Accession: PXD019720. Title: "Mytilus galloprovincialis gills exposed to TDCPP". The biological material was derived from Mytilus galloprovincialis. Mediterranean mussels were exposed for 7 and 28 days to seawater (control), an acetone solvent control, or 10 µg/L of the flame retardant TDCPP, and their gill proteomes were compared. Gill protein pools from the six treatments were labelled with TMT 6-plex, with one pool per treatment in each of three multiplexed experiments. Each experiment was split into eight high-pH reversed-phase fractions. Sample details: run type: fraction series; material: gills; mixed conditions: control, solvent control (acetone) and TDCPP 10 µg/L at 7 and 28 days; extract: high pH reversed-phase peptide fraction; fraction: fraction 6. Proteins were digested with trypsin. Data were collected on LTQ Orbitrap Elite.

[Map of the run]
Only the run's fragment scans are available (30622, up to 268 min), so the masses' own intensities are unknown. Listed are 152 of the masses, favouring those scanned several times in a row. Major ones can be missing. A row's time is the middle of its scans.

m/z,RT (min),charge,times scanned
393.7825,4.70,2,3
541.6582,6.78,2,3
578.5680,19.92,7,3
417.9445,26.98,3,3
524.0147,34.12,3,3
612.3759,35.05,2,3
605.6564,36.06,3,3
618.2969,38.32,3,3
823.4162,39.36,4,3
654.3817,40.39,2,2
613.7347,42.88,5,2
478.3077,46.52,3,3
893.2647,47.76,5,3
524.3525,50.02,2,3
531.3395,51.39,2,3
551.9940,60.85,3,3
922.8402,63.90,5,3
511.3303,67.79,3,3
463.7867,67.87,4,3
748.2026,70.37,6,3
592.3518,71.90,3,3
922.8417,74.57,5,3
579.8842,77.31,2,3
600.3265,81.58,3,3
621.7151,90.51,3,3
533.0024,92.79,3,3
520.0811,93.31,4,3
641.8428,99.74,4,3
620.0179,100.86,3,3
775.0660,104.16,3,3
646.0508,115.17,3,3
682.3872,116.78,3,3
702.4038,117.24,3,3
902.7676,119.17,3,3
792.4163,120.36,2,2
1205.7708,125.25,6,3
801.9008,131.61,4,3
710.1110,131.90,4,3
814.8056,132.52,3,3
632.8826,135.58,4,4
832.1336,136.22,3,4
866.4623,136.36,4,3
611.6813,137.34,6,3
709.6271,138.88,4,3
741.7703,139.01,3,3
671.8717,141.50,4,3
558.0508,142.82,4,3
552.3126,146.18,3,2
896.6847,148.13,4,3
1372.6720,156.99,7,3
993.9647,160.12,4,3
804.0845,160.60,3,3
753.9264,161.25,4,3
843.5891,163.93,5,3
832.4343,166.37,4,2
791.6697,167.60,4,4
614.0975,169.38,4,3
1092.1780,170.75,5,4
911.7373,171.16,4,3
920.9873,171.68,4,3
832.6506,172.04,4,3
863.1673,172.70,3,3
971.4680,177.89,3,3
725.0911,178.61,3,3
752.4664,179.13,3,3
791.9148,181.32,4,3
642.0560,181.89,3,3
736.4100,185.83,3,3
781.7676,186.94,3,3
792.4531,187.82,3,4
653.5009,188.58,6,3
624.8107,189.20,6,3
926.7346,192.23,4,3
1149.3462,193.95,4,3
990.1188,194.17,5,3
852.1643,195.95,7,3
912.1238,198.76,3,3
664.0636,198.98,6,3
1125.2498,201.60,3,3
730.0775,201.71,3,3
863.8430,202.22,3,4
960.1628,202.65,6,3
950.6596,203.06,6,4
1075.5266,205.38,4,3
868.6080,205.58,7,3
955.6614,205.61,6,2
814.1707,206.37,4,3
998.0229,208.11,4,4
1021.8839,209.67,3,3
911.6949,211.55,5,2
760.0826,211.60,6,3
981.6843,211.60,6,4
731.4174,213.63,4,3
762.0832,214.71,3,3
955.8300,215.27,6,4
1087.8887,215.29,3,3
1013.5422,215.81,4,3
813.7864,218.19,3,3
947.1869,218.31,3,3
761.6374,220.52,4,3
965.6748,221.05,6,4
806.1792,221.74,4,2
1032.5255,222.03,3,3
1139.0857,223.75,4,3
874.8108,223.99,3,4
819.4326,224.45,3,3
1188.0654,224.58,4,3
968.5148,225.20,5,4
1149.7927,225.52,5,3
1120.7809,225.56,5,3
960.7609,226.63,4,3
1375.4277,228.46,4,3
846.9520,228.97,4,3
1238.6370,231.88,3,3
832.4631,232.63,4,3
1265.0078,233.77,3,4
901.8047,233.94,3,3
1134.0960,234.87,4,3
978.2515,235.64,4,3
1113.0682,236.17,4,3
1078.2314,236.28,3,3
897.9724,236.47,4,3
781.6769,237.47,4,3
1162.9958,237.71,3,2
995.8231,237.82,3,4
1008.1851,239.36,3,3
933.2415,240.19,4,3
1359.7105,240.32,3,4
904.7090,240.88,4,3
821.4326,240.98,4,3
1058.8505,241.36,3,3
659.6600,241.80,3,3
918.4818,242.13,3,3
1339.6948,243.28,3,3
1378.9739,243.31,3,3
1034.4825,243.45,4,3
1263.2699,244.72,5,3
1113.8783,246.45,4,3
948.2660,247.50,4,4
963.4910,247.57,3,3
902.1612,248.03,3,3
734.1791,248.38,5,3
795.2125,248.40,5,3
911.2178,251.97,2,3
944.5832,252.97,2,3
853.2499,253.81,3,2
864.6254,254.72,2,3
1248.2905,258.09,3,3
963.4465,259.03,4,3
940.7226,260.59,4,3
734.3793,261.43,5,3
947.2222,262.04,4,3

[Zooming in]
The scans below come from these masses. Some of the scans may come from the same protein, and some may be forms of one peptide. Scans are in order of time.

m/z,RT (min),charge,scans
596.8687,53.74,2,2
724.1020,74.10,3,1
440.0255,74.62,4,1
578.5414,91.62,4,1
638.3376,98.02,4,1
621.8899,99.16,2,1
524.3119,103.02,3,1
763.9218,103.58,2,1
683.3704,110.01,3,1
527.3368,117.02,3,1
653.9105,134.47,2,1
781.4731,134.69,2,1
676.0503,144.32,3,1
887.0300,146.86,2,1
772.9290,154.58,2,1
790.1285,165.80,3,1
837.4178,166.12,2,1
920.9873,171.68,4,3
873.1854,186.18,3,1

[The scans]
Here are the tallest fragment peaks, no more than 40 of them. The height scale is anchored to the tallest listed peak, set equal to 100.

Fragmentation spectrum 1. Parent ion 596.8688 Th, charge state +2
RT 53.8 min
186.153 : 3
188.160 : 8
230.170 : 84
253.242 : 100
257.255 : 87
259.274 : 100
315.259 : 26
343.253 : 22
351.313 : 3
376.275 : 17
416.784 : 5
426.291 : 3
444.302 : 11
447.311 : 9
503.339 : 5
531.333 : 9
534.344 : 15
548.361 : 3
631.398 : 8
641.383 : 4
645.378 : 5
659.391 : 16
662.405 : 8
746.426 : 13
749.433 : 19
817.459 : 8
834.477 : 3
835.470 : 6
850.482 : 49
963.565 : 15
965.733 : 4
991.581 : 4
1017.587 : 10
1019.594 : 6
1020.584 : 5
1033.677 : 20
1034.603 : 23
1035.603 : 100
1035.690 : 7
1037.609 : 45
Leading candidate: [+229.1629]-ITSQSAK[+229.1629] (0.98)
From: Histone H2A (MGAL_10B002524, A0A8B6DKU4)
Interpreted peaks: y1 376.28; y2 447.31; y3 534.34; y4 662.41; y5 749.43; y6 850.48; b1 343.25; b2 444.30; b3 531.33; b4 659.39; b5 746.43; b6 817.46; y4-NH3 645.38; b2-H2O 426.29; b4-H2O 641.38; a1 315.26; a3 503.34; a4 631.40; tag ion 230.17

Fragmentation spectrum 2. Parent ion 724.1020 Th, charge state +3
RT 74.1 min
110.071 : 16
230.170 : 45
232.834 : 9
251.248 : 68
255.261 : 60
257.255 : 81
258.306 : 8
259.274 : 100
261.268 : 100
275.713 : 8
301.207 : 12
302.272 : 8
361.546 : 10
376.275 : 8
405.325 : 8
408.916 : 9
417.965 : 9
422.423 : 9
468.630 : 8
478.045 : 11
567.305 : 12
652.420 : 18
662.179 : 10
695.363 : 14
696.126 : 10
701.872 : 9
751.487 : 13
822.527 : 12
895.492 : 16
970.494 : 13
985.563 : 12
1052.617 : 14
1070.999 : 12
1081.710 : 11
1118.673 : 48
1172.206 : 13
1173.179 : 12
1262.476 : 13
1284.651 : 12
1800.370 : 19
Leading candidate: [+229.1629]-AHEGAK[+229.1629]PAQAVYLK[+229.1629] (0.99)
From: Coronin-1B/1C/6 (MGAL_10B050757, A0A8B6EMU2)
Interpreted peaks: y1 376.28; y3 652.42; y4 751.49; y5 822.53; y8 1118.67; b1 301.21; b3 567.31; b5 695.36; b6 1052.62; immonium H 110.07; tag ion 230.17

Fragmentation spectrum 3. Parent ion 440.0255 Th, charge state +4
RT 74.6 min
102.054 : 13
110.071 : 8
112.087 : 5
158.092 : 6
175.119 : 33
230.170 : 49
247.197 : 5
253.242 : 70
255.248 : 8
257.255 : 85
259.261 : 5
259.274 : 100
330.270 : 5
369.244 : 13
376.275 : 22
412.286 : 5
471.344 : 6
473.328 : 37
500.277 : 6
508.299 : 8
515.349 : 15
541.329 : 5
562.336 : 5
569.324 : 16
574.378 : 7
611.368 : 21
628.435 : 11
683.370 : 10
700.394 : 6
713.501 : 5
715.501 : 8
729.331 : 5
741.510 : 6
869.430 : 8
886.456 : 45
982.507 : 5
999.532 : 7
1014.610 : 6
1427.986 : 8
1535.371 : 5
Leading candidate: [+229.1629]-RAENADLLLK[+229.1629]R (0.90)
From: Poly [ADP-ribose] polymerase (MGAL_10B032600, A0A8B6CYA7)
Interpreted peaks: y1 175.12; b4 700.39; b6 886.46; b7 999.53; b7²⁺ 500.28; y1-NH3 158.09; y2-NH3 515.35; y3-NH3 628.44; y4-NH3 741.51; b3-NH3 569.32; b4-NH3 683.37; b6-NH3 869.43; b7-NH3 982.51; immonium E 102.05; immonium R-NH3 112.09; tag ion 230.17

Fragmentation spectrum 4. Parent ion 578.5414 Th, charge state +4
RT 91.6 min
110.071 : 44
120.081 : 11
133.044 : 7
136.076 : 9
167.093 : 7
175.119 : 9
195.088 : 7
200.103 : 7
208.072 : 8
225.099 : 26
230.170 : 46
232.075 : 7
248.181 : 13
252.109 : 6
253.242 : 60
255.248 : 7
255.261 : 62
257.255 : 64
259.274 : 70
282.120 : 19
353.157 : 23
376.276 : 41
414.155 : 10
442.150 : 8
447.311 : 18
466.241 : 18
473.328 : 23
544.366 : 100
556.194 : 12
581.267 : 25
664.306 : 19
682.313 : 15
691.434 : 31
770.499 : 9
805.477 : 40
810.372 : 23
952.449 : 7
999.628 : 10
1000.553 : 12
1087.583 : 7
Leading candidate: SHGALDTAGAAIC[+57.0215]SGHNFPAK[+229.1629] (0.99)
From: a variant or close relative of Histone H2A (MGAL_10B002524, A0A8B6DKU4)
Interpreted peaks: y1 376.28; y2 447.31; y3 544.37; y4 691.43; y5 805.48; b2 225.10; b3 282.12; b4 353.16; b5 466.24; b6 581.27; b7 682.31; b9 810.37; b11 952.45; b7-H2O 664.31; internal HG-CO 167.09; internal HG 195.09; internal AGA 200.10; internal HN 252.11; internal C[+57.0215]SGH 442.15; immonium H 110.07; immonium F 120.08; immonium C(cam) 133.04; tag ion 230.17

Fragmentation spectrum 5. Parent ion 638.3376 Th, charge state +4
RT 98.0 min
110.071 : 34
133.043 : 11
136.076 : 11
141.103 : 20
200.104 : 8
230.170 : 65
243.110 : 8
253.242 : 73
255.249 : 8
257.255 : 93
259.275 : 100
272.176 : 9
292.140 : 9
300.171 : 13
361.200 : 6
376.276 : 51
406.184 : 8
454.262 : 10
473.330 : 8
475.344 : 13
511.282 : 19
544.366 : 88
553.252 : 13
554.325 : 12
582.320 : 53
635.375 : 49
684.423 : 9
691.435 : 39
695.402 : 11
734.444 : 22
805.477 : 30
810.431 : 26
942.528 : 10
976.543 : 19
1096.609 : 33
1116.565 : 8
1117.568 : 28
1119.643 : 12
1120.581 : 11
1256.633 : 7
Leading candidate: [+229.1629]-SHGALDTAGAAIC[+57.0215]PGHNFPAK[+229.1629] (0.99)
From: Histone H2A (MGAL_10B002524, A0A8B6DKU4)
Interpreted peaks: y1 376.28; y3 544.37; y4 691.44; y5 805.48; y6 942.53; y8 1096.61; y9 1256.63; y20²⁺ 1117.57; b2 454.26; b3 511.28; b4 582.32; b5 695.40; b6 810.43; a4 554.33; internal AGA 200.10; internal PGH 292.14; internal PGHN 406.18; internal PGHNF 553.25; immonium H 110.07; immonium C(cam) 133.04; tag ion 230.17

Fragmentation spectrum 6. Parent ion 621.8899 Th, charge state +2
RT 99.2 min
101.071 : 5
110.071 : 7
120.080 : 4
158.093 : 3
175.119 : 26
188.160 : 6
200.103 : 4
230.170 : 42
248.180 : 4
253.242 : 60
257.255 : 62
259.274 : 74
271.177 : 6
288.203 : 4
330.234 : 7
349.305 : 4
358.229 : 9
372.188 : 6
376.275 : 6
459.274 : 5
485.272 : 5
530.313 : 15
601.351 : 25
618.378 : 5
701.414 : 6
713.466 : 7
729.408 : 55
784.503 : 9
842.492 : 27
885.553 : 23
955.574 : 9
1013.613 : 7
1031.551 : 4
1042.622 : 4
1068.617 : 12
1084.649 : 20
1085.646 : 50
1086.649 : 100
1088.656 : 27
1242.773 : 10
Leading candidate: [+229.1629]-QTAAQIILR (0.99)
From: Histone H2A (MGAL_10B002524, A0A8B6DKU4)
Interpreted peaks: y1 175.12; y2 288.20; y6 713.47; y7 784.50; y8 885.55; b1 358.23; b2 459.27; b3 530.31; b4 601.35; b5 729.41; b6 842.49; b7 955.57; y1-NH3 158.09; y2-NH3 271.18; a1 330.23; a5 701.41; parent 1242.77; internal TAAQ 372.19; immonium Q 101.07; tag ion 230.17

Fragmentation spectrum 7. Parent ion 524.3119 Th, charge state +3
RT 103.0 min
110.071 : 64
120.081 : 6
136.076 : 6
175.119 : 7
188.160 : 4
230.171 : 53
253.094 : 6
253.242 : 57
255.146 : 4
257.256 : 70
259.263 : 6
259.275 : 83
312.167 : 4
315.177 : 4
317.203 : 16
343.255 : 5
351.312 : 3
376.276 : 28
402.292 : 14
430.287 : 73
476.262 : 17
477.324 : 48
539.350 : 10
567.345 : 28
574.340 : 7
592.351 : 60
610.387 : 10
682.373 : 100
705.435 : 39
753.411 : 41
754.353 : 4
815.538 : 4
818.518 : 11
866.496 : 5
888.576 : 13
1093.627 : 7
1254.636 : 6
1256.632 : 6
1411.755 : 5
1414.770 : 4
Leading candidate: [+229.1629]-SLHDALLDTK[+229.1629] (0.99)
From: Eukaryotic translation initiation factor 3 subunit M (MGAL_10B009980, A0A8B6FAS4)
Interpreted peaks: y1 376.28; y2 477.32; y3 592.35; y4 705.44; y5 818.52; b1 317.20; b2 430.29; b3 567.35; b4 682.37; b5 753.41; b6 866.50; y3-H2O 574.34; a2 402.29; a3 539.35; internal HD 253.09; immonium H 110.07; tag ion 230.17

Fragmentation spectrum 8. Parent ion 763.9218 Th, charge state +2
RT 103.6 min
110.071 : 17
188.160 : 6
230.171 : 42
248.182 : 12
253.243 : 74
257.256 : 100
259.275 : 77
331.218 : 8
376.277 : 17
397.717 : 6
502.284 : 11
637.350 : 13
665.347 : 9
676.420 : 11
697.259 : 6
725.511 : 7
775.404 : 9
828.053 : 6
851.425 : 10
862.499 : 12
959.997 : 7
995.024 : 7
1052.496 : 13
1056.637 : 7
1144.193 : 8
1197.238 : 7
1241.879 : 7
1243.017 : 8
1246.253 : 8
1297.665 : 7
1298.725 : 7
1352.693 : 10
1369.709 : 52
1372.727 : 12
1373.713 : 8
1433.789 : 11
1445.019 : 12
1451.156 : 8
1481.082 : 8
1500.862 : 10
Leading candidate: [+229.1629]-TGNYWSNVK[+229.1629] (0.90)
From: Poly [ADP-ribose] polymerase (MGAL_10B032600, A0A8B6CYA7)
Interpreted peaks: y1 376.28; y4 676.42; y5 862.50; b1 331.22; b3 502.28; b4 665.35; b5 851.43; b7 1052.50; a4 637.35; tag ion 230.17

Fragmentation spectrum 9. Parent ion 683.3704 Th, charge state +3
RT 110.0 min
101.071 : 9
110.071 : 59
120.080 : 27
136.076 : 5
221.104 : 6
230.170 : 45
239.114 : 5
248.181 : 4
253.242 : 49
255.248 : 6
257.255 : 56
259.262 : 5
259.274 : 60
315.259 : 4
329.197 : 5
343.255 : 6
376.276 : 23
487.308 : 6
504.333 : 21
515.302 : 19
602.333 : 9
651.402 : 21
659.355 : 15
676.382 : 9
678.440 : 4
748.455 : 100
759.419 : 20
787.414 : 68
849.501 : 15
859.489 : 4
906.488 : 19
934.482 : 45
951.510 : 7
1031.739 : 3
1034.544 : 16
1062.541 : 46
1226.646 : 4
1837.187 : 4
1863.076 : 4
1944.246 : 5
Leading candidate: [+229.1629]-IGDSGQFQHTPFQK[+229.1629] (0.99)
From: Poly [ADP-ribose] polymerase (MGAL_10B032600, A0A8B6CYA7)
Interpreted peaks: y1 376.28; y2 504.33; y3 651.40; y4 748.46; y5 849.50; b1 343.26; b3 515.30; b4 602.33; b5 659.36; b6 787.41; b7 934.48; b8 1062.54; a1 315.26; a3 487.31; a6 759.42; a7 906.49; a8 1034.54; internal HT-H2O 221.10; internal HT 239.11; immonium Q 101.07; immonium H 110.07; immonium F 120.08; tag ion 230.17

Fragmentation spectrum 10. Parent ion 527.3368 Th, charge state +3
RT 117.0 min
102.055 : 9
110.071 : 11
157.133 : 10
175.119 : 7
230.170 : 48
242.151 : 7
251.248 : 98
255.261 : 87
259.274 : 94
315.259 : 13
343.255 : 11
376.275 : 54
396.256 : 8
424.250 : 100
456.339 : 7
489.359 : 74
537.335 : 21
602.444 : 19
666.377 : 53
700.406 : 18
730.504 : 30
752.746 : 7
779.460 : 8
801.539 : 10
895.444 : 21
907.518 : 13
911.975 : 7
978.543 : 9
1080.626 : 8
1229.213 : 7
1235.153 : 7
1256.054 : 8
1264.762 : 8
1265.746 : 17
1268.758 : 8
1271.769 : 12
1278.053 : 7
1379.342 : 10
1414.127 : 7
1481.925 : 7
Leading candidate: [+229.1629]-GHLELAGAIIK[+229.1629] (0.99)
From: Poly [ADP-ribose] polymerase (MGAL_10B032600, A0A8B6CYA7)
Interpreted peaks: y1 376.28; y2 489.36; y3 602.44; y5 730.50; y6 801.54; b2 424.25; b3 537.34; b4 666.38; b5 779.46; b7 907.52; a2 396.26; internal LAG 242.15; immonium E 102.06; immonium H 110.07; tag ion 230.17

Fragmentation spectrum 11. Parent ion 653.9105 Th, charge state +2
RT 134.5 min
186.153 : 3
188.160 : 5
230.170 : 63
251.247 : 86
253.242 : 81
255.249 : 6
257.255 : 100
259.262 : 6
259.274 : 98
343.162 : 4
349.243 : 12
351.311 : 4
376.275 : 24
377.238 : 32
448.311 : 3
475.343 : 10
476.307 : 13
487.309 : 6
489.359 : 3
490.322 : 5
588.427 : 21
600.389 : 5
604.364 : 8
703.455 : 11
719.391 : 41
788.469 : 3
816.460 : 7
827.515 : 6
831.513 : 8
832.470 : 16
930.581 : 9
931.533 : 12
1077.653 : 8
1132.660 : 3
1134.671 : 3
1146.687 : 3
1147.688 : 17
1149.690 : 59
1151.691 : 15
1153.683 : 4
Leading candidate: [+229.1629]-FVQDLVK[+229.1629] (0.99)
From: Poly [ADP-ribose] polymerase (MGAL_10B032600, A0A8B6CYA7)
Interpreted peaks: y1 376.28; y2 475.34; y3 588.43; y4 703.46; y5 831.51; y6 930.58; b1 377.24; b2 476.31; b3 604.36; b4 719.39; b5 832.47; a1 349.24; a2 448.31; internal VQD 343.16; tag ion 230.17

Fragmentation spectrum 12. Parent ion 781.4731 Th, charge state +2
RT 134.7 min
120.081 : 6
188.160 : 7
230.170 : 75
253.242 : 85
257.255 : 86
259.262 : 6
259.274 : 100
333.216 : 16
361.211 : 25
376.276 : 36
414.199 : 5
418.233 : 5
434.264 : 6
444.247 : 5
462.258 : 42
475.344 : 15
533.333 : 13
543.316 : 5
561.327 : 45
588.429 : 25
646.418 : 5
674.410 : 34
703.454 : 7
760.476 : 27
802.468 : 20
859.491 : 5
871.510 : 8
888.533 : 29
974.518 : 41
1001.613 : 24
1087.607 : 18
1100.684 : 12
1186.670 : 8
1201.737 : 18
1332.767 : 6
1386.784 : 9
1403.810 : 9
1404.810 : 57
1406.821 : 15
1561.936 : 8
Leading candidate: [+229.1629]-MTVIQGDLVK[+229.1629] (0.99)
From: Histone H2A (MGAL_10B002524, A0A8B6DKU4)
Interpreted peaks: y1 376.28; y2 475.34; y3 588.43; y4 703.45; y5 760.48; y6 888.53; y7 1001.61; y8 1100.68; y9 1201.74; b1 361.21; b2 462.26; b3 561.33; b4 674.41; b5 802.47; b6 859.49; b7 974.52; b8 1087.61; b9 1186.67; y6-NH3 871.51; b2-H2O 444.25; b3-H2O 543.32; a1 333.22; a2 434.26; a3 533.33; a4 646.42; parent 1561.94; internal IQGD 414.20; tag ion 230.17

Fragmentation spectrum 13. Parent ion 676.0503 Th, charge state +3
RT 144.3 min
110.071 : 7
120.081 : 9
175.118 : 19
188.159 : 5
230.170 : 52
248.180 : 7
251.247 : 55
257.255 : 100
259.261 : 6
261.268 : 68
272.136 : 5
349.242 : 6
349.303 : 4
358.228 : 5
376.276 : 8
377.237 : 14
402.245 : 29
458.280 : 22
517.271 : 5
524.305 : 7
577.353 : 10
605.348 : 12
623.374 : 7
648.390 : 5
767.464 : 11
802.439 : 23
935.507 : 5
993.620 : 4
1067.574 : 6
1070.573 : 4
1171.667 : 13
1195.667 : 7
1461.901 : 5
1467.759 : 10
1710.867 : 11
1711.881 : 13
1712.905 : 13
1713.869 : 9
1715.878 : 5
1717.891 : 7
Leading candidate: [+229.1629]-FFVEK[+229.1629]DTALDLNR (0.99)
From: Poly [ADP-ribose] polymerase (MGAL_10B032600, A0A8B6CYA7)
Interpreted peaks: y1 175.12; y3 402.25; y4 517.27; y7 802.44; b1 377.24; b2 524.31; b3 623.37; y2-NH3 272.14; a1 349.24; immonium F 120.08; tag ion 230.17

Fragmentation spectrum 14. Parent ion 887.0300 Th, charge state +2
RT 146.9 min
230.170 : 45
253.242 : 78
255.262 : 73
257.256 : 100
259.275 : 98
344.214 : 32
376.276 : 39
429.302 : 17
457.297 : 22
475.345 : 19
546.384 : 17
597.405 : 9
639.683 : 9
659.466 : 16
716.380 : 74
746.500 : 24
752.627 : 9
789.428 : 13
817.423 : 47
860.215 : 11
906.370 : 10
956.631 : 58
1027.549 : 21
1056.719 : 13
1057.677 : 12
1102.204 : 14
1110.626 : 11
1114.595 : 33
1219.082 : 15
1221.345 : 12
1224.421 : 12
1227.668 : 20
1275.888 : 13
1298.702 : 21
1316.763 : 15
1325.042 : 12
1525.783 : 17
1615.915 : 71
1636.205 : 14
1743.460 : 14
Leading candidate: [+229.1629]-NLSGDTPLSLAVK[+229.1629] (0.99)
From: Poly [ADP-ribose] polymerase (MGAL_10B032600, A0A8B6CYA7)
Interpreted peaks: y1 376.28; y2 475.35; y3 546.38; y4 659.47; y5 746.50; y7 956.63; y8 1057.68; y11 1316.76; b1 344.21; b2 457.30; b5 716.38; b6 817.42; b8 1027.55; b9 1114.60; b10 1227.67; b11 1298.70; a2 429.30; a6 789.43; tag ion 230.17

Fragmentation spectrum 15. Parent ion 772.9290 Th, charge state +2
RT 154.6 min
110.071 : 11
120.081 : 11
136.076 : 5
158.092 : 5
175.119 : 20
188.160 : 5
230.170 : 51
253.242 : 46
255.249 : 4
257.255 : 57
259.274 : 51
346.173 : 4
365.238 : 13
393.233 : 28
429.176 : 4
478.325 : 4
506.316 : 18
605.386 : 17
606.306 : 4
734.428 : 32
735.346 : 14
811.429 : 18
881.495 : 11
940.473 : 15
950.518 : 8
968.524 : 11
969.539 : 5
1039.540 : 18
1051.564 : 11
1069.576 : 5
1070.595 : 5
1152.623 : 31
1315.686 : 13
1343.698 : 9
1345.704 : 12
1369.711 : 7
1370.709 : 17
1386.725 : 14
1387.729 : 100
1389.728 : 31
Leading candidate: [+229.1629]-YLVEFSTITSR (0.99)
From: Poly [ADP-ribose] polymerase (MGAL_10B032600, A0A8B6CYA7)
Interpreted peaks: y1 175.12; y7 811.43; y8 940.47; y9 1039.54; y10 1152.62; b1 393.23; b2 506.32; b3 605.39; b4 734.43; b5 881.50; b6 968.52; b7 1069.58; y1-NH3 158.09; y3-NH3 346.17; b6-H2O 950.52; b7-H2O 1051.56; a1 365.24; a2 478.33; immonium F 120.08; immonium Y 136.08; tag ion 230.17

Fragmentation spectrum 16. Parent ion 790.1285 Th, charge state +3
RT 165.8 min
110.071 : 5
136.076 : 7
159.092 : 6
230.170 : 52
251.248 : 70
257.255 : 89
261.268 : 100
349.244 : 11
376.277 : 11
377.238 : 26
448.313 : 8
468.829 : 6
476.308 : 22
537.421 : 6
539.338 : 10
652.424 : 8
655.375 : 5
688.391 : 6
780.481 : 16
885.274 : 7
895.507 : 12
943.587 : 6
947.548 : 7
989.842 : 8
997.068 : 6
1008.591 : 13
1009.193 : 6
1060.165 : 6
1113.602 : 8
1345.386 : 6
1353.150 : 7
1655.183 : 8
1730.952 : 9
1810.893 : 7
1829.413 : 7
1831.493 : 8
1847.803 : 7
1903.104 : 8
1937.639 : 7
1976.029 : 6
Leading candidate: [+229.1629]-FVPDDK[+229.1629]TVLDQLYK[+229.1629] (0.99)
From: Methylosome subunit pICln (MGAL_10B063335, A0A8B6CEW7)
Interpreted peaks: y1 376.28; y2 539.34; y3 652.42; y4 780.48; y5 895.51; y6 1008.59; b1 377.24; b2 476.31; b4 688.39; a1 349.24; a2 448.31; immonium Y 136.08; tag ion 230.17

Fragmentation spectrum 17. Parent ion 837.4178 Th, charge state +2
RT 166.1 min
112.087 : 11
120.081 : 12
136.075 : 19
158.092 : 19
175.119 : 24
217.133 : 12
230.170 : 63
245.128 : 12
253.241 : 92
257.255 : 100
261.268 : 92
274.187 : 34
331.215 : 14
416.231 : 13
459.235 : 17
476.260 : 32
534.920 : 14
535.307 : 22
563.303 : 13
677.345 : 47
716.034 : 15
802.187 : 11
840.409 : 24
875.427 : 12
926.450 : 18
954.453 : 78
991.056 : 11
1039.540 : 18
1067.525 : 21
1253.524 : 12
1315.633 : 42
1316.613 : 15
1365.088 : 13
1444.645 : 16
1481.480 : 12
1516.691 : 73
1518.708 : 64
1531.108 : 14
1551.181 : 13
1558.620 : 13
Leading candidate: [+229.1629]-EGFNYNLMPFGR (0.99)
From: Poly [ADP-ribose] polymerase (MGAL_10B032600, A0A8B6CYA7)
Interpreted peaks: y1 175.12; y4 476.26; y11 1315.63; b2 416.23; b3 563.30; b4 677.35; b5 840.41; b6 954.45; b7 1067.53; y1-NH3 158.09; y4-NH3 459.24; a1 331.22; a3 535.31; a6 926.45; a7 1039.54; immonium R-NH3 112.09; immonium F 120.08; immonium Y 136.08; tag ion 230.17

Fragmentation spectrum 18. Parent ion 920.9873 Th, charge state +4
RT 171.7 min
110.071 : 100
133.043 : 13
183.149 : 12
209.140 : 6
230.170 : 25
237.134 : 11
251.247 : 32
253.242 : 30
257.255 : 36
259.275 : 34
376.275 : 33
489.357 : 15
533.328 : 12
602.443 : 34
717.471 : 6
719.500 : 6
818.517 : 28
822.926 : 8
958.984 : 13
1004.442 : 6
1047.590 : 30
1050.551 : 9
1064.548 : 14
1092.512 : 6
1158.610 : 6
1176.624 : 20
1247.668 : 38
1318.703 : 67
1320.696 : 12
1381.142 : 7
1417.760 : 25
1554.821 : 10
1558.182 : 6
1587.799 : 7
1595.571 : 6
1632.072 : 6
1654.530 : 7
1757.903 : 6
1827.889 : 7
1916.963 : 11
Leading candidate: [+229.1629]-FGVGGINRPNWESIC[+57.0215]PIHVAAEGGDTDLLK[+229.1629] (0.90)
From: Poly [ADP-ribose] polymerase (MGAL_10B032600, A0A8B6CYA7)
Interpreted peaks: y1 376.28; y2 489.36; y3 602.44; y4 717.47; y5 818.52; y8 1047.59; y9 1176.62; y10 1247.67; y11 1318.70; y12 1417.76; y13 1554.82; b3 533.33; b15 1916.96; b15²⁺ 958.98; y9-H2O 1158.61; internal HV-CO 209.14; internal HV 237.13; immonium H 110.07; immonium C(cam) 133.04; tag ion 230.17

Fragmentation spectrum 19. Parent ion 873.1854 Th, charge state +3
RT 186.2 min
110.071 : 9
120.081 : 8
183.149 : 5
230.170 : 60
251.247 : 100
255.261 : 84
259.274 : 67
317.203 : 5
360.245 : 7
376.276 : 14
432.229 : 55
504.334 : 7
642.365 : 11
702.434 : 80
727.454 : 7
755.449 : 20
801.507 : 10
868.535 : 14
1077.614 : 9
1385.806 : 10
Leading candidate: [+229.1629]-SDPILISLK[+229.1629]DEFVPTQK[+229.1629] (0.99)
From: Coronin-1B/1C/6 (MGAL_10B050757, A0A8B6EMU2)
Interpreted peaks: y1 376.28; y2 504.33; y4 702.43; y5 801.51; y7 1077.61; b1 317.20; b2 432.23; b4 642.37; b5 755.45; b6 868.54; a5 727.45; immonium F 120.08; tag ion 230.17

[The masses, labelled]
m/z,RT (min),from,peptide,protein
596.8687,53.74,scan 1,[+229.1629]-ITSQSAK[+229.1629],Histone H2A (A0A8B6DKU4)
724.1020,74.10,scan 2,[+229.1629]-AHEGAK[+229.1629]PAQAVYLK[+229.1629],Coronin-1B/1C/6 (A0A8B6EMU2)
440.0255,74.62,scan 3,[+229.1629]-RAENADLLLK[+229.1629]R,Poly [ADP-ribose] polymerase (A0A8B6CYA7)
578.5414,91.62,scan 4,SHGALDTAGAAIC[+57.0215]SGHNFPAK[+229.1629],a variant or close relative of Histone H2A (A0A8B6DKU4)
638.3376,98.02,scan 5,[+229.1629]-SHGALDTAGAAIC[+57.0215]PGHNFPAK[+229.1629],Histone H2A (A0A8B6DKU4)
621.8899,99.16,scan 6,[+229.1629]-QTAAQIILR,Histone H2A (A0A8B6DKU4)
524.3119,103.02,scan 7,[+229.1629]-SLHDALLDTK[+229.1629],Eukaryotic translation initiation factor 3 subunit M (A0A8B6FAS4)
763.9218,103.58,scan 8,[+229.1629]-TGNYWSNVK[+229.1629],Poly [ADP-ribose] polymerase (A0A8B6CYA7)
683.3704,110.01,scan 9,[+229.1629]-IGDSGQFQHTPFQK[+229.1629],Poly [ADP-ribose] polymerase (A0A8B6CYA7)
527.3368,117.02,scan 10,[+229.1629]-GHLELAGAIIK[+229.1629],Poly [ADP-ribose] polymerase (A0A8B6CYA7)
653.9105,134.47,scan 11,[+229.1629]-FVQDLVK[+229.1629],Poly [ADP-ribose] polymerase (A0A8B6CYA7)
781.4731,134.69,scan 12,[+229.1629]-MTVIQGDLVK[+229.1629],Histone H2A (A0A8B6DKU4)
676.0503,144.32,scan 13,[+229.1629]-FFVEK[+229.1629]DTALDLNR,Poly [ADP-ribose] polymerase (A0A8B6CYA7)
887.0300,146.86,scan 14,[+229.1629]-NLSGDTPLSLAVK[+229.1629],Poly [ADP-ribose] polymerase (A0A8B6CYA7)
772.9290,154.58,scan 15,[+229.1629]-YLVEFSTITSR,Poly [ADP-ribose] polymerase (A0A8B6CYA7)
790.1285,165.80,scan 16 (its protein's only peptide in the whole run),[+229.1629]-FVPDDK[+229.1629]TVLDQLYK[+229.1629],Methylosome subunit pICln (A0A8B6CEW7) (rests on one peptide)
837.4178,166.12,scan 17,[+229.1629]-EGFNYNLMPFGR,Poly [ADP-ribose] polymerase (A0A8B6CYA7)
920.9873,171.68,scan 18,[+229.1629]-FGVGGINRPNWESIC[+57.0215]PIHVAAEGGDTDLLK[+229.1629],Poly [ADP-ribose] polymerase (A0A8B6CYA7)
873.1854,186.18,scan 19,[+229.1629]-SDPILISLK[+229.1629]DEFVPTQK[+229.1629],Coronin-1B/1C/6 (A0A8B6EMU2)

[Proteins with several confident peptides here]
- Scans 1, 4, 5, 6 and 12: 5 peptides of Histone H2A (MGAL_10B002524, A0A8B6DKU4) or of its close relatives.
- Scans 2 and 19: 2 peptides of Coronin-1B/1C/6 (MGAL_10B050757, A0A8B6EMU2). These scans cover residues 4-17 and 173-189 of its 303 residues.
- Scans 3, 8, 9, 10, 11, 13, 14, 15, 17 and 18: 10 peptides of Poly [ADP-ribose] polymerase (MGAL_10B032600, A0A8B6CYA7). These scans cover residues 3-13, 132-142, 158-187, 661-673, 1085-1097, 1546-1559, 1575-1583, 1622-1628, 1643-1654 and 1977-1987 of its 1988 residues.